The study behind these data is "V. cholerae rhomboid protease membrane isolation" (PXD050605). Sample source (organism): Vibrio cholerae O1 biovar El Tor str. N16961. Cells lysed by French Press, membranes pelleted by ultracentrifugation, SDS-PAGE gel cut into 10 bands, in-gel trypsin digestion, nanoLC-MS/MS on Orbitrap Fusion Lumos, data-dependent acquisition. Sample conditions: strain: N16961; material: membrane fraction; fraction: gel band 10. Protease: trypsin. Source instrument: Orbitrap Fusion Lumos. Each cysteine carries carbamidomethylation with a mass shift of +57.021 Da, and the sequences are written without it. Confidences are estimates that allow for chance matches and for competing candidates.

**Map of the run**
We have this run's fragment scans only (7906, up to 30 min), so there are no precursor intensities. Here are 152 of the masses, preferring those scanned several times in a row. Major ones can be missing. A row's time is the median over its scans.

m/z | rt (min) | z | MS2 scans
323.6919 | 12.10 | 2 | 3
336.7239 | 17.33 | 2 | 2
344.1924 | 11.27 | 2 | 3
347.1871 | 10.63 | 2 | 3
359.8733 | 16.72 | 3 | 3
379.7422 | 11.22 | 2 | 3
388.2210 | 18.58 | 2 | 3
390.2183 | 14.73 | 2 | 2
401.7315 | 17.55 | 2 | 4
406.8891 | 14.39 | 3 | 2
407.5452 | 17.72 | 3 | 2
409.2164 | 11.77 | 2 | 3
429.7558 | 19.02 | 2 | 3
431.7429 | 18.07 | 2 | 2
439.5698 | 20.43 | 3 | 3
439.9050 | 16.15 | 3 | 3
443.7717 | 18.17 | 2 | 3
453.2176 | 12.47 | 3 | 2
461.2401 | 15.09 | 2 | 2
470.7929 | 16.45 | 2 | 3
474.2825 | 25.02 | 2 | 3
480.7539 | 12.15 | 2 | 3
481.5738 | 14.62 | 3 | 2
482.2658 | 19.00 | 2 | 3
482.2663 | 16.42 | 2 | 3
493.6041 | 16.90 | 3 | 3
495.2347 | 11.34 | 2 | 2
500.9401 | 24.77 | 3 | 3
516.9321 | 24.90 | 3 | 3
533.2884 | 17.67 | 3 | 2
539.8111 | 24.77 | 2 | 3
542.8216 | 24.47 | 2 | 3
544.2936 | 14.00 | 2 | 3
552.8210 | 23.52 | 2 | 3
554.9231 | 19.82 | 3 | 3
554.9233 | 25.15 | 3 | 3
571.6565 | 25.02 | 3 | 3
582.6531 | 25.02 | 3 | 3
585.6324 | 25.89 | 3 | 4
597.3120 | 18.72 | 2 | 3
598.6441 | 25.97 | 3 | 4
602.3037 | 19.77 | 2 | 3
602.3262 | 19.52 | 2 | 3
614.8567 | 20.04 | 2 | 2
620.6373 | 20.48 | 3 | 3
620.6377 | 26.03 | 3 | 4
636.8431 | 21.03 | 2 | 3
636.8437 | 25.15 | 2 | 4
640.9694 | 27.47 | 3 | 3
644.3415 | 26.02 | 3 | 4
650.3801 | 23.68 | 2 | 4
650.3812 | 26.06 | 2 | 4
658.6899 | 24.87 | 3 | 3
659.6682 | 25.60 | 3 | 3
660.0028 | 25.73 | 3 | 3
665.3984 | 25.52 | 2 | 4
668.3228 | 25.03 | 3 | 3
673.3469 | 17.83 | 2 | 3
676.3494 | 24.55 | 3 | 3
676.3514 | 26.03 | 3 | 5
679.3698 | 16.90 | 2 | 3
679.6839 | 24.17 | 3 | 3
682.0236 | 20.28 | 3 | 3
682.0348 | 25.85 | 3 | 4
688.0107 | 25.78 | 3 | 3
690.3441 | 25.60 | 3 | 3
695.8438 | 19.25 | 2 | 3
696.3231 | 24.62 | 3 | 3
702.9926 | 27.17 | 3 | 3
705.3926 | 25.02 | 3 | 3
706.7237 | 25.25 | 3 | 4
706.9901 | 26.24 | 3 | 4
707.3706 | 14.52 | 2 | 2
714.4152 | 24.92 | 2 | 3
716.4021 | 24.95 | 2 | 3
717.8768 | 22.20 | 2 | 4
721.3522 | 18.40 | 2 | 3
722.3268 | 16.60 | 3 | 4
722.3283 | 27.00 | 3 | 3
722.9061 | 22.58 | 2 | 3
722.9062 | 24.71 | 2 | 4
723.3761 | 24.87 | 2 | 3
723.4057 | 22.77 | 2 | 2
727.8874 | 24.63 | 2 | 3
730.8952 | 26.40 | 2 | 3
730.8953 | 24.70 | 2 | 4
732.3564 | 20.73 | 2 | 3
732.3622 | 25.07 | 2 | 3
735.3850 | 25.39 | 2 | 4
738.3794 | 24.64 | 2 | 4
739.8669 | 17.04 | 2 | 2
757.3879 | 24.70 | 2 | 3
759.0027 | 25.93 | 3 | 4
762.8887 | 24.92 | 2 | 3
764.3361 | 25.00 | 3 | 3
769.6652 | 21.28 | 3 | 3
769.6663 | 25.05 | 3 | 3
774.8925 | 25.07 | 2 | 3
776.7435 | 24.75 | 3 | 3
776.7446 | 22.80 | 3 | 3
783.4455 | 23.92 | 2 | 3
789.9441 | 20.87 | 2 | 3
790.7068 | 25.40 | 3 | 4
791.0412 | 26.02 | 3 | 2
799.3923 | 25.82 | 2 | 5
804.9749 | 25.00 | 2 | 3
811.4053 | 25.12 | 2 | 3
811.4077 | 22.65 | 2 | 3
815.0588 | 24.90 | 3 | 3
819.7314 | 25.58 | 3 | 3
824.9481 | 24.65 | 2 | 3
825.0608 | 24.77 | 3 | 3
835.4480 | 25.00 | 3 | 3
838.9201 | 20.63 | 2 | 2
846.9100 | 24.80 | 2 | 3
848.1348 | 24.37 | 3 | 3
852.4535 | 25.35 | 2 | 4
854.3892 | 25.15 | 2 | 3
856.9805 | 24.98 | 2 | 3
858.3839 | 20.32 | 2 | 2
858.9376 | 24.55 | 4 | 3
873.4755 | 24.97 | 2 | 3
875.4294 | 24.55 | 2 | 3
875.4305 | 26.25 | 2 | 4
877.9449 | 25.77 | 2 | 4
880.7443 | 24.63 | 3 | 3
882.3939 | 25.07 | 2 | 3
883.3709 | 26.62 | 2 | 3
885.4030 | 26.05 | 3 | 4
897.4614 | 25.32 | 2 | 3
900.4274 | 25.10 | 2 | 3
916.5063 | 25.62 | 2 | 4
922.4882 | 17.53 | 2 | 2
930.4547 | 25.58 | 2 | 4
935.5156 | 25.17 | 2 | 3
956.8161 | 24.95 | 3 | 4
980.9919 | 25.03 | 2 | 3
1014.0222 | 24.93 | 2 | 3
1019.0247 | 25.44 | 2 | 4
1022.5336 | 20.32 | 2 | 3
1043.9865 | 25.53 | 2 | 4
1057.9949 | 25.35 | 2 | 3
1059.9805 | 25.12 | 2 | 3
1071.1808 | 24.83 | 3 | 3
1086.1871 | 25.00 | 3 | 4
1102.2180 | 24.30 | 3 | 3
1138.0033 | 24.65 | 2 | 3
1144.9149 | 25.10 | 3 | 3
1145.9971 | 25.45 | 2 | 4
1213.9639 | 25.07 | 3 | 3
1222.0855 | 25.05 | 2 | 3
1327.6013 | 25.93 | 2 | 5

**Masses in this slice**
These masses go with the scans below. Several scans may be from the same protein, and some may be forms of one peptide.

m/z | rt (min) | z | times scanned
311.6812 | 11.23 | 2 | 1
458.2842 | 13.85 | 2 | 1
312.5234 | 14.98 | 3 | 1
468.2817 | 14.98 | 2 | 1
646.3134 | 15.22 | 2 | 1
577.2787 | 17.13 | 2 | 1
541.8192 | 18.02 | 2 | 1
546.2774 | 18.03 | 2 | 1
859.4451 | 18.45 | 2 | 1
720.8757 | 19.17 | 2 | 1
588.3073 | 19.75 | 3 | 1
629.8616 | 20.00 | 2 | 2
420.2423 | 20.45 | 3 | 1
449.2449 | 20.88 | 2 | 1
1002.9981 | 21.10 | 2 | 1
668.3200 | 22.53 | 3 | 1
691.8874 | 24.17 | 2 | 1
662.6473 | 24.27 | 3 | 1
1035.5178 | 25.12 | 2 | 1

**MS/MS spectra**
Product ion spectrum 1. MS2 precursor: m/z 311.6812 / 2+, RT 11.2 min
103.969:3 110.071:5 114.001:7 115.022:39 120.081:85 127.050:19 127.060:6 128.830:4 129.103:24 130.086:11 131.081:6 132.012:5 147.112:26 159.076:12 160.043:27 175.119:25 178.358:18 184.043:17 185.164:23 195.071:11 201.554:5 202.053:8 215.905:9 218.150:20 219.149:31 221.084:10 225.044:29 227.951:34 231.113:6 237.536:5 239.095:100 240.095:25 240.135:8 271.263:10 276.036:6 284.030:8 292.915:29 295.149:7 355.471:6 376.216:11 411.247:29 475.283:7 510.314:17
Ranked matches: no reliable match

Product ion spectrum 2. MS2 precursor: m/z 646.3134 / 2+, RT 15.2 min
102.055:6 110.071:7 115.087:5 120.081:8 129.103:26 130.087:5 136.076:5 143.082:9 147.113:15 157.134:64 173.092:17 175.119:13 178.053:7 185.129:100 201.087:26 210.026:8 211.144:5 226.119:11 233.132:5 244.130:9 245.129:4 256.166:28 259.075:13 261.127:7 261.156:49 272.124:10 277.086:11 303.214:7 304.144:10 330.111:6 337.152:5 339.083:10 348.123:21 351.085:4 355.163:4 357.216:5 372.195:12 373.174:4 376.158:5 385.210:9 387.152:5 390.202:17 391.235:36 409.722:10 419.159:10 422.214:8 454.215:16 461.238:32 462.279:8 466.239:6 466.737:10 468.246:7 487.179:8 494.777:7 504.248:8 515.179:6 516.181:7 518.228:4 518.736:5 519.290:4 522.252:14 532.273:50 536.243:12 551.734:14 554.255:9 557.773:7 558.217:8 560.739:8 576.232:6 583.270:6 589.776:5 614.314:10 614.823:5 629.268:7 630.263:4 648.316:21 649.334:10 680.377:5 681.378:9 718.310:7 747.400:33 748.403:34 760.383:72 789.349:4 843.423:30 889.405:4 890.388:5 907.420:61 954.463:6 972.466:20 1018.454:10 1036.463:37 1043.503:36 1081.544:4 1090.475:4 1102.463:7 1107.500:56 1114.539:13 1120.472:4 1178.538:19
Ranked matches:
1. LAAEM[Oxidation]LDAAENK [0.99]
From: Small ribosomal subunit protein uS7 (rpsG, Q9KUZ8)
Identified fragments: 102.055 is imm E | 115.087 is internal AA-CO | 129.103 is y1-H2O | 130.087 is y1-NH3 | 143.082 is internal AA | 147.113 is y1 | 157.134 is a2 | 173.092 is internal AE-CO | 185.129 is b2 | 201.087 is internal AE | 233.132 is internal M[Oxidation]L-CO | 244.130 is y2-NH3 | 256.166 is b3 | 259.075 is internal EM[Oxidation]-H2O | 261.127 is internal M[Oxidation]L | 261.156 is y2 | 272.124 is internal AAE | 277.086 is internal EM[Oxidation] | 330.111 is internal AEM[Oxidation]-H2O | 348.123 is internal AEM[Oxidation] | 357.216 is a4 | 373.174 is y3-NH3 | 376.158 is internal M[Oxidation]LD | 385.210 is b4 | 387.152 is internal DAAE | 390.202 is y3 | 419.159 is internal AAEM[Oxidation] | 422.214 is y8-CH4SO²⁺ | 454.215 is y8²⁺ | 461.238 is y4 | 468.246 is b5-CH4SO | 518.736 is y9²⁺ | 522.252 is y10-CH4SO²⁺ | 532.273 is y5 | 554.255 is y10²⁺ | 557.773 is y11-CH4SO²⁺ | 589.776 is y11²⁺ | 614.314 is p-CH4SO²⁺ | 760.383 is y7 | 843.423 is y8-CH4SO | 889.405 is y8-H2O | 890.388 is y8-NH3 | 907.420 is y8 | 972.466 is y9-CH4SO | 1018.454 is y9-H2O | 1036.463 is y9 | 1043.503 is y10-CH4SO | 1090.475 is y10-NH3 | 1107.500 is y10 | 1114.539 is y11-CH4SO | 1178.538 is y11

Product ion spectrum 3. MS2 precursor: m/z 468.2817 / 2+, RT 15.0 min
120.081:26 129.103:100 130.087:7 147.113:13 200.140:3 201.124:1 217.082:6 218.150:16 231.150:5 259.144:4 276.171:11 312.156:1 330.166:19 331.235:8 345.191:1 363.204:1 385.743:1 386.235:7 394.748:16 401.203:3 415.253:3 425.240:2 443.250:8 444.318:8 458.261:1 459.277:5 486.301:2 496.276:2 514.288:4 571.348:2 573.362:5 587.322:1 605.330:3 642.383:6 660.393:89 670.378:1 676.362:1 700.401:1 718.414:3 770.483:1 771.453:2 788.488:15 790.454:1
Ranked matches:
1. FKSELLAK [0.99]
From: Small ribosomal subunit protein uS7 (rpsG, Q9KUZ8)
Identified fragments: 120.081 is imm F | 129.103 is y1-H2O | 130.087 is y1-NH3 | 147.113 is y1 | 200.140 is y2-H2O | 201.124 is y2-NH3 | 217.082 is internal SE | 218.150 is y2 | 259.144 is b2-NH3 | 276.171 is b2 | 312.156 is internal SEL-H2O | 330.166 is internal SEL | 331.235 is y3 | 345.191 is b3-H2O | 363.204 is b3 | 385.743 is y7-H2O²⁺ | 386.235 is y7-NH3²⁺ | 394.748 is y7²⁺ | 443.250 is internal SELL | 444.318 is y4 | 458.261 is internal KSEL | 459.277 is p-H2O²⁺ | 573.362 is y5 | 587.322 is b5-H2O | 605.330 is b5 | 642.383 is y6-H2O | 660.393 is y6 | 700.401 is b6-H2O | 718.414 is b6 | 770.483 is y7-H2O | 788.488 is y7

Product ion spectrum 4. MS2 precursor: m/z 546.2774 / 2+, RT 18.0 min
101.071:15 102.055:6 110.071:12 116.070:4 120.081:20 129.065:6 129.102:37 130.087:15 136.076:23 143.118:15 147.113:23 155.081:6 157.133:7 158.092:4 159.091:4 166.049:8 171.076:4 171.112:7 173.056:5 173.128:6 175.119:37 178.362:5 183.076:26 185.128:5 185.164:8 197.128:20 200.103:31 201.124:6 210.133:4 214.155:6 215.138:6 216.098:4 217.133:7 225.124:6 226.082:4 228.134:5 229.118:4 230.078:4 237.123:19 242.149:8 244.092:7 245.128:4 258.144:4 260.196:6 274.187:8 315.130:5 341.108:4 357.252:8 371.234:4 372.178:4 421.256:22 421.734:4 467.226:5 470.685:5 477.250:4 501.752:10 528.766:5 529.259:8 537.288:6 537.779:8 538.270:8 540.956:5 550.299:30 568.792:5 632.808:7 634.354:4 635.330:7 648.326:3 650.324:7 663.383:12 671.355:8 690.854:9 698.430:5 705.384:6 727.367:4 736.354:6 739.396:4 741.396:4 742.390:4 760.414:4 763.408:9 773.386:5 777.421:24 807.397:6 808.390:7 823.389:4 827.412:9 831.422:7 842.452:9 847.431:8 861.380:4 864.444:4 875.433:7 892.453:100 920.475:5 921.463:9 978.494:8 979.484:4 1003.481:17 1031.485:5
Ranked matches:
1. AQDNLEFVR [0.99]
From: Outer membrane protein TolC (tolC, Q9K2Y1)
Identified fragments: 101.071 is imm Q | 102.055 is imm E | 120.081 is imm F | 158.092 is y1-NH3 | 175.119 is y1 | 183.076 is b2-NH3 | 200.103 is b2 | 274.187 is y2 | 315.130 is b3 | 421.256 is y3 | 501.752 is y8-H2O²⁺ | 550.299 is y4 | 663.383 is y5 | 777.421 is y6 | 875.433 is y7-NH3 | 892.453 is y7 | 1003.481 is y8-NH3

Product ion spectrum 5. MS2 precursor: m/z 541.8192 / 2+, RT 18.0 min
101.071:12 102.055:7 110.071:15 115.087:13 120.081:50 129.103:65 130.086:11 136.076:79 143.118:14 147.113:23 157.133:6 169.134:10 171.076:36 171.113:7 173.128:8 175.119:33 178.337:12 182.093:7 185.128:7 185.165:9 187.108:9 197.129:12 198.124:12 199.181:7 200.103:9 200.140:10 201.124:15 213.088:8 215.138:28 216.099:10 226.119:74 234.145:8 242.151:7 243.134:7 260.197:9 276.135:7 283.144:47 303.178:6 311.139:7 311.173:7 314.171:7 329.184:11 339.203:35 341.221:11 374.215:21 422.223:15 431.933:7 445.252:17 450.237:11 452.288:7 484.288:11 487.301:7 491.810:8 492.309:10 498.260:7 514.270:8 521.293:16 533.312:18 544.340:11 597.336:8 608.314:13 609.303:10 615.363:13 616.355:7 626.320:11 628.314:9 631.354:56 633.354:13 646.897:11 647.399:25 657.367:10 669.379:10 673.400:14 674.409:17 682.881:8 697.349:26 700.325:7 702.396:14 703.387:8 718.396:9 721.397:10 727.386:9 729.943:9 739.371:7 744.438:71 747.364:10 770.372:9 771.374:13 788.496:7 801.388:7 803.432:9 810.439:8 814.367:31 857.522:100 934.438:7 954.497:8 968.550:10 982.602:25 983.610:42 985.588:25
Ranked matches:
1. PQLLSVAAQR [0.99]
From: Outer membrane protein TolC (tolC, Q9K2Y1)
Identified fragments: 101.071 is imm Q | 175.119 is y1 | 198.124 is a2 | 226.119 is b2 | 242.151 is internal VAA | 303.178 is y2 | 329.184 is internal SVAA | 339.203 is b3 | 374.215 is y3 | 445.252 is y4 | 452.288 is b4 | 484.288 is y9-H2O²⁺ | 533.312 is p-NH3²⁺ | 631.354 is y6 | 744.438 is y7 | 857.522 is y8 | 968.550 is y9-NH3 | 985.588 is y9

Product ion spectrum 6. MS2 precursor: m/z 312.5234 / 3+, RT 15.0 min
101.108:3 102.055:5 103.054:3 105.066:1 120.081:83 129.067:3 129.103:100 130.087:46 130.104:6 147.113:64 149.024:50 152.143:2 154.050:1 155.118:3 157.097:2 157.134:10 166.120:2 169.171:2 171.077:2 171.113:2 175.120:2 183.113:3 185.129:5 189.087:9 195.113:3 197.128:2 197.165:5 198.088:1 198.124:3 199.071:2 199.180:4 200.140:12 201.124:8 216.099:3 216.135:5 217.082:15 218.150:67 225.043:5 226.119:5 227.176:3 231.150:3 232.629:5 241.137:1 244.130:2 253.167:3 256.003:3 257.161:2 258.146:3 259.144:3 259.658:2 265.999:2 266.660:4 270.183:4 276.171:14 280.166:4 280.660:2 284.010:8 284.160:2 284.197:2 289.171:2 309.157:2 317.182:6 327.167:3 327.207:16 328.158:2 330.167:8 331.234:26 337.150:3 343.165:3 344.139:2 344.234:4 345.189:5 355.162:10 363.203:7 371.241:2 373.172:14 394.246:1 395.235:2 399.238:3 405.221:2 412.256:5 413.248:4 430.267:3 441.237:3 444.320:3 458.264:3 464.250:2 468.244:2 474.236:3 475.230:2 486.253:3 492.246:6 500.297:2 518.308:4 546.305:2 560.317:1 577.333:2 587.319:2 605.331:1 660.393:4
Same neutral mass as scan 3, at another charge and at about the same time. Recurring here: scan 3's b2, b3, b5, y1, y2, y3, y4 and y6.
Ranked matches:
1. FKSELLAK [0.99]
From: Small ribosomal subunit protein uS7 (rpsG, Q9KUZ8)
Identified fragments: 101.108 is imm K | 102.055 is imm E | 120.081 is imm F | 129.103 is y1-H2O | 130.087 is y1-NH3 | 130.104 is y1-H2O isotope | 147.113 is y1 | 157.134 is internal LA-CO | 166.120 is y3²⁺ | 185.129 is internal LA | 189.087 is internal SE-CO | 198.124 is internal KS-H2O | 199.071 is internal SE-H2O | 199.180 is internal LL-CO | 200.140 is y2-H2O | 201.124 is y2-NH3 | 216.135 is internal KS | 217.082 is internal SE | 218.150 is y2 | 227.176 is internal LL | 259.144 is b2-NH3 | 276.171 is b2 | 330.167 is internal SEL | 331.234 is y3 | 345.189 is b3-H2O | 363.203 is b3 | 444.320 is y4 | 458.264 is internal KSEL | 464.250 is a4 | 474.236 is b4-H2O | 492.246 is b4 | 577.333 is a5 | 587.319 is b5-H2O | 605.331 is b5 | 660.393 is y6

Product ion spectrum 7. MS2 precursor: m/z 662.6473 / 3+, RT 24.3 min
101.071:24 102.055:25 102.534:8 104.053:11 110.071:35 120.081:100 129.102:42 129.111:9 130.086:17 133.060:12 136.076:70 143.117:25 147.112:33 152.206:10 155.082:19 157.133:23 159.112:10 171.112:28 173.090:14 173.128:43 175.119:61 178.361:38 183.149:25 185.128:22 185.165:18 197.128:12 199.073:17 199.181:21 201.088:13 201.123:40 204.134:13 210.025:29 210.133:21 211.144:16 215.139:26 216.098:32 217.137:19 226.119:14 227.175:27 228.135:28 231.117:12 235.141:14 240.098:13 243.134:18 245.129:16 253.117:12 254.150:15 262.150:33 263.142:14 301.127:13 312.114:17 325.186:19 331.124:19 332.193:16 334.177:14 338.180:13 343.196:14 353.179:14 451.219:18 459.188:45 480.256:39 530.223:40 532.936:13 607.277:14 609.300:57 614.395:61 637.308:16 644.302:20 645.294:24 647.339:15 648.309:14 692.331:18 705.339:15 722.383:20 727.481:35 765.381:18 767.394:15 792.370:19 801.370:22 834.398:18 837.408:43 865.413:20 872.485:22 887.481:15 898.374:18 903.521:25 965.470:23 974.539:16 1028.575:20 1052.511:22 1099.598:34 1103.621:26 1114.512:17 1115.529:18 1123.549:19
Ranked matches:
1. [Gln->pyro-Glu]-QAEFAYVAASQDLEAAYR [0.99]
From: Outer membrane protein TolC (tolC, Q9K2Y1)
Identified fragments: 101.071 is imm Q | 102.055 is imm E | 120.081 is imm F | 136.076 is imm Y | 155.082 is a2 | 175.119 is y1 | 312.114 is b3 | 331.124 is internal SQD | 334.177 is internal AYV | 338.180 is y2 | 353.179 is y6-NH3²⁺ | 459.188 is b4 | 480.256 is y4 | 530.223 is b5 | 609.300 is y5 | 722.383 is y6 | 792.370 is b7 | 837.408 is y7 | 965.470 is y8 | 1052.511 is y9 | 1123.549 is y10

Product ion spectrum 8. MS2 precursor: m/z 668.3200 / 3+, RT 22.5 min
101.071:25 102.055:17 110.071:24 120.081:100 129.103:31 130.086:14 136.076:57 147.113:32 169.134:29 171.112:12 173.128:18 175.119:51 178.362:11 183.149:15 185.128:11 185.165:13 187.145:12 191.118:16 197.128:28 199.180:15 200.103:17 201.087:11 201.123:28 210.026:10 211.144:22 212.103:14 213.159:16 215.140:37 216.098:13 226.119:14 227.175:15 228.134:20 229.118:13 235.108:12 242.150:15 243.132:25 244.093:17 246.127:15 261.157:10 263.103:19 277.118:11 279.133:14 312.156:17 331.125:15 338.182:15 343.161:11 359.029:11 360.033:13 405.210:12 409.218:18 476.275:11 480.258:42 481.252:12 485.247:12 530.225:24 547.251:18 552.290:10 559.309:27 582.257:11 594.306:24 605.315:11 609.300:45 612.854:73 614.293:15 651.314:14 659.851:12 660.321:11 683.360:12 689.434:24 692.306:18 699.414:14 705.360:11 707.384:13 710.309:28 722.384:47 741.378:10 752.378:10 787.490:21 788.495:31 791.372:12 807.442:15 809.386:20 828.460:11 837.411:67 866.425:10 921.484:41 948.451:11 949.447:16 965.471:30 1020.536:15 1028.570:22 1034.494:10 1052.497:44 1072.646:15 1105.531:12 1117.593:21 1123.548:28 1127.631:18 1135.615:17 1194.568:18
Against scan 7, the neutral mass is about 17.02 Da heavier. The peaks in common include that scan's y2, y4, y5, y6, y7, y8, y9 and y10. Shifted by that mass: that scan's b5 to 547.251, b7 to 809.386.
Ranked matches:
1. QAEFAYVAASQDLEAAYR [0.99]
From: Outer membrane protein TolC (tolC, Q9K2Y1)
Identified fragments: 101.071 is a1 | 102.055 is imm E | 120.081 is imm F | 136.076 is imm Y | 175.119 is y1 | 200.103 is b2 | 242.150 is internal VAA | 331.125 is internal SQD | 338.182 is y2 | 409.218 is y3 | 480.258 is y4 | 530.225 is b5-NH3 | 547.251 is b5 | 609.300 is y5 | 692.306 is b6-H2O | 705.360 is y6-NH3 | 710.309 is b6 | 722.384 is y6 | 791.372 is b7-H2O | 809.386 is b7 | 837.411 is y7 | 948.451 is y8-NH3 | 965.471 is y8 | 1034.494 is y9-H2O | 1052.497 is y9 | 1105.531 is y10-H2O | 1123.548 is y10 | 1194.568 is y11

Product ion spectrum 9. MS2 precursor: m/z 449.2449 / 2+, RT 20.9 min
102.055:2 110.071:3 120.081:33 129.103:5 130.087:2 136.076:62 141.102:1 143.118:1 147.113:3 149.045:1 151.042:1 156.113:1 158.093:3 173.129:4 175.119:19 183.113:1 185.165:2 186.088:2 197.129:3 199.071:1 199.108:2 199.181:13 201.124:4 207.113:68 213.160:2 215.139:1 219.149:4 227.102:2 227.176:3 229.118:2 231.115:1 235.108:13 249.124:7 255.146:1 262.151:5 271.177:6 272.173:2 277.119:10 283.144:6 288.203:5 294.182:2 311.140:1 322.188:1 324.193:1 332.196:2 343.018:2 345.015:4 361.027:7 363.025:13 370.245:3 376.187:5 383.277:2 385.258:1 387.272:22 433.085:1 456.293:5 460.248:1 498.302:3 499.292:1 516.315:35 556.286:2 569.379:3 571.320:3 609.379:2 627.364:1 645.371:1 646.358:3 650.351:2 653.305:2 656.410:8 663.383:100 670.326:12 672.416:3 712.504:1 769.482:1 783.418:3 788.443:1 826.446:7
Ranked matches:
1. AYFEVLR [0.99]
From: Outer membrane protein TolC (tolC, Q9K2Y1)
Identified fragments: 102.055 is imm E | 120.081 is imm F | 136.076 is imm Y | 158.093 is y1-NH3 | 175.119 is y1 | 185.165 is internal VL-CO | 201.124 is internal EV-CO | 207.113 is a2 | 213.160 is internal VL | 229.118 is internal EV | 235.108 is b2 | 249.124 is internal FE-CO | 271.177 is y2-NH3 | 277.119 is internal FE | 283.144 is internal YF-CO | 288.203 is y2 | 311.140 is internal YF | 332.196 is y5²⁺ | 370.245 is y3-NH3 | 376.187 is internal FEV | 387.272 is y3 | 498.302 is y4-H2O | 499.292 is y4-NH3 | 516.315 is y4 | 645.371 is y5-H2O | 646.358 is y5-NH3 | 663.383 is y5 | 826.446 is y6

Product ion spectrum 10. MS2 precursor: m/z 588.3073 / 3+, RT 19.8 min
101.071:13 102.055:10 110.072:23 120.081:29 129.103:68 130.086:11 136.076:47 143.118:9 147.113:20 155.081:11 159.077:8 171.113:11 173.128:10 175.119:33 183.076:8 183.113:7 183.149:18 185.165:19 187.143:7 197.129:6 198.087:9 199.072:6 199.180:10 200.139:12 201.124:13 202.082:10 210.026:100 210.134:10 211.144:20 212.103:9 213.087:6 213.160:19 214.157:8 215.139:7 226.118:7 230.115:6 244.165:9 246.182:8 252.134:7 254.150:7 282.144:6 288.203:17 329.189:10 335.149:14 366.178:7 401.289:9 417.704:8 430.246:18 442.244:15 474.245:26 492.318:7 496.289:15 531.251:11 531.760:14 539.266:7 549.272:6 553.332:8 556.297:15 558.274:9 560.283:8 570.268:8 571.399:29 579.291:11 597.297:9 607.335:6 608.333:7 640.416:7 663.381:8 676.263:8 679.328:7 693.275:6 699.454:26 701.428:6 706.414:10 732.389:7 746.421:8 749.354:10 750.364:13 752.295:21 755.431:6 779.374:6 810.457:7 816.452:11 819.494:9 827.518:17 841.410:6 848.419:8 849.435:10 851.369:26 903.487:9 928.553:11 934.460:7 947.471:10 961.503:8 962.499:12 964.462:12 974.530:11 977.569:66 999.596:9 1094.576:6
Ranked matches:
1. QADSQYAATQQGLILR [0.99]
From: Outer membrane protein TolC (tolC, Q9K2Y1)
Identified fragments: 101.071 is a1 | 136.076 is imm Y | 175.119 is y1 | 183.076 is b2-NH3 | 288.203 is y2 | 401.289 is y3 | 571.399 is y5 | 676.263 is b6-NH3 | 693.275 is b6 | 699.454 is y6 | 827.518 is y7 | 928.553 is y8 | 999.596 is y9

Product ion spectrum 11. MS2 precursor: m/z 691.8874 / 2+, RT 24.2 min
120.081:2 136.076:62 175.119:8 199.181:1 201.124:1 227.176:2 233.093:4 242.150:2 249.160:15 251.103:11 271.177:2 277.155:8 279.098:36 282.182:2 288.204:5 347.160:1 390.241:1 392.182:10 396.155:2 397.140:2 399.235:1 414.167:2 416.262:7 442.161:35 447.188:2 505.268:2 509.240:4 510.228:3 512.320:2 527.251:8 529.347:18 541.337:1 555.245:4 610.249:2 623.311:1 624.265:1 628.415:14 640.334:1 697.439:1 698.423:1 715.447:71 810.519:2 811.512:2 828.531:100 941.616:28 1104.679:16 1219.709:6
Ranked matches:
1. YDYILSVLQLR [0.99]
From: Outer membrane protein TolC (tolC, Q9K2Y1)
Identified fragments: 136.076 is imm Y | 175.119 is y1 | 199.181 is internal IL-CO | 201.124 is internal LS | 227.176 is internal IL | 242.150 is internal LQ | 249.160 is internal YI-CO | 251.103 is a2 | 271.177 is y2-NH3 | 277.155 is internal YI | 279.098 is b2 | 288.204 is y2 | 390.241 is internal YIL | 392.182 is internal DYI | 399.235 is y3-NH3 | 414.167 is a3 | 416.262 is y3 | 442.161 is b3 | 505.268 is internal DYIL | 512.320 is y4-NH3 | 527.251 is a4 | 529.347 is y4 | 555.245 is b4 | 628.415 is y5 | 697.439 is y6-H2O | 698.423 is y6-NH3 | 715.447 is y6 | 810.519 is y7-H2O | 811.512 is y7-NH3 | 828.531 is y7 | 941.616 is y8 | 1104.679 is y9 | 1219.709 is y10

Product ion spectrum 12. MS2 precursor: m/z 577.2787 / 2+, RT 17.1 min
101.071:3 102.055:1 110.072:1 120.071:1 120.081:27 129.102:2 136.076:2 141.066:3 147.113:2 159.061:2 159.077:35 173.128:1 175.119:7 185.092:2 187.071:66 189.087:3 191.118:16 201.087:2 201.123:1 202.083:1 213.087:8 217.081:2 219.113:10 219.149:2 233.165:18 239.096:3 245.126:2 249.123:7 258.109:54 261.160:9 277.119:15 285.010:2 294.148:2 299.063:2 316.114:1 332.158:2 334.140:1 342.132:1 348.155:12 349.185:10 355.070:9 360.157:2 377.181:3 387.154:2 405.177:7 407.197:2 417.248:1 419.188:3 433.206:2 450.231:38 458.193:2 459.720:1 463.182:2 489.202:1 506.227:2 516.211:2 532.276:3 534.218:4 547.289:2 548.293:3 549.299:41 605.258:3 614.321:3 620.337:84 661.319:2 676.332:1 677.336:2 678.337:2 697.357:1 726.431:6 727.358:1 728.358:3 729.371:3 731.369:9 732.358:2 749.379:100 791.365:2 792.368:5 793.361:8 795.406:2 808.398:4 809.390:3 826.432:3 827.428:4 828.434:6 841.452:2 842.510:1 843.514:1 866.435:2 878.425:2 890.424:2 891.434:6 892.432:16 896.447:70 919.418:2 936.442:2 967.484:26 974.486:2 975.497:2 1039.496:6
Ranked matches:
1. DAAFEAVTSSR [0.99]
From: Outer membrane protein TolC (tolC, Q9K2Y1)
Identified fragments: 102.055 is imm E | 120.081 is imm F | 159.077 is a2 | 173.128 is internal VT-CO | 175.119 is y1 | 187.071 is b2 | 189.087 is internal TS | 191.118 is internal AF-CO | 201.087 is internal EA | 201.123 is internal VT | 219.113 is internal AF | 245.126 is y2-NH3 | 249.123 is internal FE-CO | 258.109 is b3 | 277.119 is internal FE | 332.158 is y3-NH3 | 348.155 is internal AFE | 349.185 is y3 | 377.181 is a4 | 405.177 is b4 | 433.206 is y4-NH3 | 450.231 is y4 | 506.227 is a5 | 516.211 is b5-H2O | 532.276 is y5-NH3 | 534.218 is b5 | 549.299 is y5 | 605.258 is b6 | 620.337 is y6 | 731.369 is y7-H2O | 732.358 is y7-NH3 | 749.379 is y7 | 896.447 is y8 | 967.484 is y9
Further peaks fit a co-eluting peptide: IFVDEGPVM[Oxidation]K (2+), giving 147.113 is y1 | 261.160 is b2 | 294.148 is y2 | 547.289 is y5 | 661.319 is b6 | 676.332 is y6 | 791.365 is y7 | 890.424 is y8

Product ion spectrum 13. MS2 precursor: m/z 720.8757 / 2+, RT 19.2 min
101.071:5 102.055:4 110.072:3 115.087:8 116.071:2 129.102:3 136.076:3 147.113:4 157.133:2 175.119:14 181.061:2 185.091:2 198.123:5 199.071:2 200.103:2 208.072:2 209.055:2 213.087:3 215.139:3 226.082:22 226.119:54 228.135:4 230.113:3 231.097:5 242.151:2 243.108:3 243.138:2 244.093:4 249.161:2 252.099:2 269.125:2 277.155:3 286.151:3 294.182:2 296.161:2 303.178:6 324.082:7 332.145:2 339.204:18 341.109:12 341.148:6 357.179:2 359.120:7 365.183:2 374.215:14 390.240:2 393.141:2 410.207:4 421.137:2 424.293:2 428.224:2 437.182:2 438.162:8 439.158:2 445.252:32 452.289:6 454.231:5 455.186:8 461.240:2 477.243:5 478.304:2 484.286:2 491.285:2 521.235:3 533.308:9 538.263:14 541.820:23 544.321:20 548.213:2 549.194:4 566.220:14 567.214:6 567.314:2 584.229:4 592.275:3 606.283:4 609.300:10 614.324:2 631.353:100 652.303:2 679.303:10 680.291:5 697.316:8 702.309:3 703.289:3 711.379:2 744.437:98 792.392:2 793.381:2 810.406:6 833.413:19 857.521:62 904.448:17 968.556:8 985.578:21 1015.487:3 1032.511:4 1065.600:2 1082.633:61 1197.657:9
Compared with scan 5, this peptide measures about 358.11 Da heavier. Shared peaks include scan 5's y1, y2, y3, y4, y6, y7, y8 and y9. Moved by the same mass: that scan's b2 to 584.229 (b5 here), b3 to 697.316 (b6 here), b4 to 810.406 (b7 here).
Ranked matches:
1. ENDPQLLSVAAQR [0.99]
From: Outer membrane protein TolC (tolC, Q9K2Y1)
Identified fragments: 101.071 is imm Q | 102.055 is a1 | 175.119 is y1 | 185.091 is internal DP-CO | 198.123 is internal PQ-CO | 200.103 is internal AQ | 213.087 is internal DP | 226.082 is b2-H2O | 226.119 is internal PQ | 242.151 is internal QL | 244.093 is b2 | 286.151 is y2-NH3 | 303.178 is y2 | 339.204 is internal PQL | 341.109 is b3-H2O | 341.148 is internal DPQ | 359.120 is b3 | 374.215 is y3 | 428.224 is y4-NH3 | 438.162 is b4-H2O | 445.252 is y4 | 452.289 is internal PQLL | 454.231 is internal DPQL | 455.186 is internal NDPQ | 484.286 is y9-H2O²⁺ | 533.308 is y10-NH3²⁺ | 541.820 is y10²⁺ | 544.321 is y5 | 566.220 is b5-H2O | 584.229 is b5 | 614.324 is y6-NH3 | 631.353 is y6 | 679.303 is b6-H2O | 680.291 is b6-NH3 | 697.316 is b6 | 744.437 is y7 | 792.392 is b7-H2O | 810.406 is b7 | 857.521 is y8 | 968.556 is y9-NH3 | 985.578 is y9 | 1065.600 is y10-NH3 | 1082.633 is y10 | 1197.657 is y11

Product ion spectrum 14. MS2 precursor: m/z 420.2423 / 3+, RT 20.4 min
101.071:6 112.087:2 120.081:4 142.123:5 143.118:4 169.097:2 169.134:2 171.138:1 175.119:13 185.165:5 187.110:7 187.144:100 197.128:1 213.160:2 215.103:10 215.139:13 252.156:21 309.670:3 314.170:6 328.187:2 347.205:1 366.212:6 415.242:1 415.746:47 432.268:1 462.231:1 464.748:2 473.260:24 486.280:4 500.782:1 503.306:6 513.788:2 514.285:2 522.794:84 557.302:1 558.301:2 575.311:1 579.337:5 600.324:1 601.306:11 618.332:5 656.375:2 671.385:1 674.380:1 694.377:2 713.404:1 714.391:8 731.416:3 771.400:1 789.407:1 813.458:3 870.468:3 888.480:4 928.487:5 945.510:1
Ranked matches:
1. TIVDVLDATRR [0.99]
From: Outer membrane protein TolC (tolC, Q9K2Y1)
Identified fragments: 112.087 is imm R-NH3 | 175.119 is y1 | 185.165 is internal IV-CO | 187.110 is internal VD-CO | 187.144 is a2 | 197.128 is b2-H2O | 213.160 is internal IV | 215.103 is internal VD | 215.139 is b2 | 252.156 is y4²⁺ | 309.670 is y5²⁺ | 314.170 is internal VDV | 328.187 is internal IVD | 366.212 is y6²⁺ | 415.242 is y3-NH3 | 415.746 is y7²⁺ | 432.268 is y3 | 464.748 is y8-NH3²⁺ | 473.260 is y8²⁺ | 486.280 is y4-NH3 | 503.306 is y4 | 513.788 is y9-H2O²⁺ | 514.285 is y9-NH3²⁺ | 522.794 is y9²⁺ | 579.337 is y10²⁺ | 600.324 is y5-H2O | 601.306 is y5-NH3 | 618.332 is y5 | 713.404 is y6-H2O | 714.391 is y6-NH3 | 731.416 is y6 | 813.458 is y7-NH3 | 945.510 is y8

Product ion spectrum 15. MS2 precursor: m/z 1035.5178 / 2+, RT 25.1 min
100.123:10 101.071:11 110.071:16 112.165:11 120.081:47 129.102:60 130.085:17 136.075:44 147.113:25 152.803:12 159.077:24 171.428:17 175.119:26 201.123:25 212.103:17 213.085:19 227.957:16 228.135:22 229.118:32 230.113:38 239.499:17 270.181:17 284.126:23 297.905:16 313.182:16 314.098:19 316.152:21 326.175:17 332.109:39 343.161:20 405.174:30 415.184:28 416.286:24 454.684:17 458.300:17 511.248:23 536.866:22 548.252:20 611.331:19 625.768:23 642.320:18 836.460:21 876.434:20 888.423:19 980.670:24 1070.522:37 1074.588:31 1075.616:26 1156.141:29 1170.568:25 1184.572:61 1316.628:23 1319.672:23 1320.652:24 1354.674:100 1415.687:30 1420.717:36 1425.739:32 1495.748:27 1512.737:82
Ranked matches:
1. ESDLLSAGINFSQELYQR [0.90]
From: Outer membrane protein TolC (tolC, Q9K2Y1)
Identified fragments: 101.071 is imm Q | 120.081 is imm F | 136.075 is imm Y | 175.119 is y1 | 314.098 is b3-H2O | 316.152 is internal SDL | 332.109 is b3 | 1070.522 is y8 | 1184.572 is y9 | 1354.674 is y11 | 1512.737 is y13

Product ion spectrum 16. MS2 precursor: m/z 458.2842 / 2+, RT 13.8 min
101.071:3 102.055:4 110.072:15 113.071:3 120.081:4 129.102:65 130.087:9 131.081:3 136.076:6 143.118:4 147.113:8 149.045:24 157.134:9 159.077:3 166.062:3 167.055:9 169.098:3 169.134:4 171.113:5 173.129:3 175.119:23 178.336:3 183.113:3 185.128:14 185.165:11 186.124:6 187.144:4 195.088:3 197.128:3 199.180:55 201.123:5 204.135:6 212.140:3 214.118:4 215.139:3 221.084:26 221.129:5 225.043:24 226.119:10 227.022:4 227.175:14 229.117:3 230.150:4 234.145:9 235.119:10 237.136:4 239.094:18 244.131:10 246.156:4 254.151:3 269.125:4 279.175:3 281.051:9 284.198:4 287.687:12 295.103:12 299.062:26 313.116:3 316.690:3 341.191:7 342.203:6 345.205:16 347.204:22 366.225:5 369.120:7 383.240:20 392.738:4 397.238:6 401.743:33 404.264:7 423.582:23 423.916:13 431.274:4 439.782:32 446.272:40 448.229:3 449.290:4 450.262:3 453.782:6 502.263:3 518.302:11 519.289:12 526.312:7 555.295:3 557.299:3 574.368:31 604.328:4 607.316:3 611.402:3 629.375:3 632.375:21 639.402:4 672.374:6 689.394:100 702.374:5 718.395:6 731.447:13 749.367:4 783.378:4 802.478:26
Ranked matches:
1. LAVLDTKR [0.99]
From: Outer membrane protein TolC (tolC, Q9K2Y1)
Identified fragments: 157.134 is a2 | 175.119 is y1 | 185.128 is b2 | 284.198 is b3 | 316.690 is y5²⁺ | 366.225 is y6²⁺ | 392.738 is y7-H2O²⁺ | 401.743 is y7²⁺ | 404.264 is y3 | 502.263 is y4-NH3 | 519.289 is y4 | 632.375 is y5 | 731.447 is y6 | 802.478 is y7

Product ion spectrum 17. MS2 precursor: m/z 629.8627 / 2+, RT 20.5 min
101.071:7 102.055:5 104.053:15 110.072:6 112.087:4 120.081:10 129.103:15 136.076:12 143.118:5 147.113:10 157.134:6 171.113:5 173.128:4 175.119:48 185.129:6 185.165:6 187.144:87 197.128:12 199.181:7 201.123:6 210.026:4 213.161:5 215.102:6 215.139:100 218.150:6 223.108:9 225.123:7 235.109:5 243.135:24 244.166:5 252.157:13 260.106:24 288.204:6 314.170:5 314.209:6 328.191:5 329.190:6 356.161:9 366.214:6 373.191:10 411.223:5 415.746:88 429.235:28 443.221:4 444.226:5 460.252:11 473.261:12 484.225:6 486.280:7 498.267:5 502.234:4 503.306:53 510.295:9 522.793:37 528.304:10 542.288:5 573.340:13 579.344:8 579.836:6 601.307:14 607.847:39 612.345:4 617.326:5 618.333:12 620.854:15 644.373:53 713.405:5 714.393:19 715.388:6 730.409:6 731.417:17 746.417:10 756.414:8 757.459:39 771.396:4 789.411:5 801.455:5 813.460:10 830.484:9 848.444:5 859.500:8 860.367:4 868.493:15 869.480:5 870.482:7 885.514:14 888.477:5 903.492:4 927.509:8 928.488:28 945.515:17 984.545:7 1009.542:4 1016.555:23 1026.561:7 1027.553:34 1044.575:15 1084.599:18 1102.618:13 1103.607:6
The same neutral mass as scan 14, at another charge and at about the same time. The peaks in common include scan 14's y4, y5, y6, y6²⁺, y7²⁺, y8, y8²⁺ and y9²⁺.
Ranked matches:
1. TIVDVLDATRR [0.90]
From: Outer membrane protein TolC (tolC, Q9K2Y1)
Identified fragments: 112.087 is imm R-NH3 | 175.119 is y1 | 185.165 is internal IV-CO | 187.144 is a2 | 197.128 is b2-H2O | 213.161 is internal IV | 215.102 is internal VD | 215.139 is b2 | 314.170 is internal VDV | 314.209 is b3 | 366.214 is y6²⁺ | 411.223 is b4-H2O | 415.746 is y7²⁺ | 429.235 is b4 | 473.261 is y8²⁺ | 486.280 is y4-NH3 | 503.306 is y4 | 510.295 is b5-H2O | 522.793 is y9²⁺ | 528.304 is b5 | 601.307 is y5-NH3 | 618.333 is y5 | 620.854 is p-H2O²⁺ | 713.405 is y6-H2O | 714.393 is y6-NH3 | 731.417 is y6 | 756.414 is b7 | 813.460 is y7-NH3 | 830.484 is y7 | 927.509 is y8-H2O | 945.515 is y8 | 1026.561 is y9-H2O | 1027.553 is y9-NH3 | 1044.575 is y9 | 1084.599 is b10

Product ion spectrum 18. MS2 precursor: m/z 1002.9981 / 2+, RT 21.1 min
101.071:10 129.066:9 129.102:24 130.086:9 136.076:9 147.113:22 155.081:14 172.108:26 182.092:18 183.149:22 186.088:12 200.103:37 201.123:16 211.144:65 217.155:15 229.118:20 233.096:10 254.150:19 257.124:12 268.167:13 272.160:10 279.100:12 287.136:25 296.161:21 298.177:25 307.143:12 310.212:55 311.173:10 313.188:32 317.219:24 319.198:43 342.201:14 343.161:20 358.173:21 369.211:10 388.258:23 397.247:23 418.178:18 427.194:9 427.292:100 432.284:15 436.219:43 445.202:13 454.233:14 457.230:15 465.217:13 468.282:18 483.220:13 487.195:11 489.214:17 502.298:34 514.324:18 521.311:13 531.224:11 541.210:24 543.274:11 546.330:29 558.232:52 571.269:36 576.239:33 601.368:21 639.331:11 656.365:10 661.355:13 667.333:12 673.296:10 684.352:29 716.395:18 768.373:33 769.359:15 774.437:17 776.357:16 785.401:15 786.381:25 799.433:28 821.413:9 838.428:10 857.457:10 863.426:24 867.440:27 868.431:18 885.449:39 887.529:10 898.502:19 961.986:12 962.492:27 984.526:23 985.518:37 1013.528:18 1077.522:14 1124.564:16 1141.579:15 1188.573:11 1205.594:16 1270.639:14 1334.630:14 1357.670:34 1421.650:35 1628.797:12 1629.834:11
Ranked matches:
1. QAIGTLSEQDVM[Oxidation]DVNAGLK [0.99]
From: Outer membrane protein TolC (tolC, Q9K2Y1)
Identified fragments: 101.071 is a1 | 129.102 is y1-H2O | 130.086 is y1-NH3 | 147.113 is y1 | 172.108 is a2 | 182.092 is b2-H2O | 200.103 is b2 | 254.150 is internal IGT-H2O | 272.160 is internal IGT | 296.161 is b3-NH3 | 313.188 is b3 | 317.219 is y3 | 343.161 is internal QDV | 388.258 is y4 | 454.233 is b5-NH3 | 502.298 is y5 | 601.368 is y6 | 716.395 is y7 | 799.433 is y8-CH4SO | 863.426 is y8 | 898.502 is y9-CH4SO | 962.492 is y9 | 1013.528 is y10-CH4SO | 1077.522 is y10 | 1124.564 is b11-H2O | 1141.579 is y11-CH4SO | 1188.573 is y11-NH3 | 1205.594 is y11 | 1334.630 is y12 | 1421.650 is y13

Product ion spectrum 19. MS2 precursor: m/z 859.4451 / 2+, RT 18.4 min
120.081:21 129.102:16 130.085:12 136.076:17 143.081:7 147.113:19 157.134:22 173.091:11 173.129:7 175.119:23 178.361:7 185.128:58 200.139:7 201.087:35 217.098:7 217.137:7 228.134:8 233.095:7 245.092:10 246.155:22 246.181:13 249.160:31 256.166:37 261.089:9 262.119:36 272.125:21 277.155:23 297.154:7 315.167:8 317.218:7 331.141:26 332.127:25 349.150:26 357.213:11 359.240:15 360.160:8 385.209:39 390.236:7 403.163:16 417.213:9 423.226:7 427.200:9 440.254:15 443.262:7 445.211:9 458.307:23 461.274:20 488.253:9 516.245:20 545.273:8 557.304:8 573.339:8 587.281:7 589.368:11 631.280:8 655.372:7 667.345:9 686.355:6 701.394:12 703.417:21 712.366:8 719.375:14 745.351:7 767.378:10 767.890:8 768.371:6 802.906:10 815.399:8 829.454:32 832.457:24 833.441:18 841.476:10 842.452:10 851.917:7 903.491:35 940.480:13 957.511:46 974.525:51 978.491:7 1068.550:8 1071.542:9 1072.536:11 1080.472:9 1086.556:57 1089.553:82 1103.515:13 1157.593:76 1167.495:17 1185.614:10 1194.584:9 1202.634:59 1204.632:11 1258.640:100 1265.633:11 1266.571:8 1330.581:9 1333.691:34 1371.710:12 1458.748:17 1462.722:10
Compared with scan 2, the neutral mass is about 426.26 Da heavier. Recurring here: scan 2's b2, b3, b4 and y1. Shifted by that mass, divided by the ion's charge: scan 2's y8 to 1333.691 (y13 here), y8²⁺ to 667.345 (y13²⁺ here), y9 to 1462.722 (y14 here), y10²⁺ to 767.378 (y15²⁺ here), y11²⁺ to 802.906 (y16²⁺ here).
Ranked matches:
1. LAAEMLDAAENKGSAVK [0.99]
From: Small ribosomal subunit protein uS7 (rpsG, Q9KUZ8)
Identified fragments: 129.102 is y1-H2O | 130.085 is y1-NH3 | 147.113 is y1 | 157.134 is a2 | 185.128 is b2 | 246.181 is y2 | 256.166 is b3 | 272.125 is internal AAE | 315.167 is internal GSAV | 317.218 is y3 | 332.127 is internal AEM | 357.213 is a4 | 360.160 is internal MLD | 385.209 is b4 | 403.163 is internal AAEM | 443.262 is y5-H2O | 445.211 is internal AEML | 461.274 is y5 | 488.253 is a5 | 516.245 is b5 | 545.273 is y11²⁺ | 589.368 is y6 | 667.345 is y13²⁺ | 703.417 is y7 | 767.378 is y15²⁺ | 802.906 is y16²⁺ | 815.399 is b8 | 832.457 is y8 | 903.491 is y9 | 957.511 is y10-NH3 | 974.525 is y10 | 1071.542 is y11-H2O | 1072.536 is y11-NH3 | 1089.553 is y11 | 1185.614 is y12-NH3 | 1202.634 is y12 | 1333.691 is y13 | 1462.722 is y14
Further peaks fit a co-eluting peptide: FNSLTAEQQQDVIAR (2+), giving 175.119 is y1 | 246.155 is y2 | 262.119 is b2 | 349.150 is b3 | 359.240 is y3 | 458.307 is y4 | 573.339 is y5 | 701.394 is y6 | 829.454 is y7 | 1086.556 is y9 | 1157.593 is y10 | 1258.640 is y11 | 1458.748 is y13

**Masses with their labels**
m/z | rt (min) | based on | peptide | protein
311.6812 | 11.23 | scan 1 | unassigned | -
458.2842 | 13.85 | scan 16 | LAVLDTKR | tolC
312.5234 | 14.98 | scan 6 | FKSELLAK | rpsG
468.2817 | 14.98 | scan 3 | FKSELLAK | rpsG
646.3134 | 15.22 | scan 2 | LAAEM[Oxidation]LDAAENK | rpsG
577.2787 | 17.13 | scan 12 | DAAFEAVTSSR | tolC
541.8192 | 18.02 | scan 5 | PQLLSVAAQR | tolC
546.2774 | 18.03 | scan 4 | AQDNLEFVR | tolC
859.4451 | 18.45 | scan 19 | LAAEMLDAAENKGSAVK | rpsG
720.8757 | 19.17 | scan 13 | ENDPQLLSVAAQR | tolC
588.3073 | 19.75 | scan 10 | QADSQYAATQQGLILR | tolC
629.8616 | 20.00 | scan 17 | TIVDVLDATRR | tolC
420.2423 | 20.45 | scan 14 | TIVDVLDATRR | tolC
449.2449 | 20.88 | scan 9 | AYFEVLR | tolC
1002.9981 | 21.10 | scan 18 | QAIGTLSEQDVM[Oxidation]DVNAGLK | tolC
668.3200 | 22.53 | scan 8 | QAEFAYVAASQDLEAAYR | tolC
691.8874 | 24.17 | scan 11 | YDYILSVLQLR | tolC
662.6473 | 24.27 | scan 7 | [Gln->pyro-Glu]-QAEFAYVAASQDLEAAYR | tolC
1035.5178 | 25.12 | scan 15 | ESDLLSAGINFSQELYQR | tolC

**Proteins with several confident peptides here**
- Scans 2, 3, 6 and 19: 3 peptides of Small ribosomal subunit protein uS7 (rpsG, Q9KUZ8). These scans cover residues 18-25 and 120-136 of its 156 residues.
- Scans 4, 5, 7, 8, 9, 10, 11, 12, 13, 14, 15, 16, 17 and 18: 12 peptides of Outer membrane protein TolC (tolC, Q9K2Y1). These scans cover residues 34-57, 81-98, 113-128, 132-147, 213-220, 318-335, 382-392 and 405-434 of its 438 residues.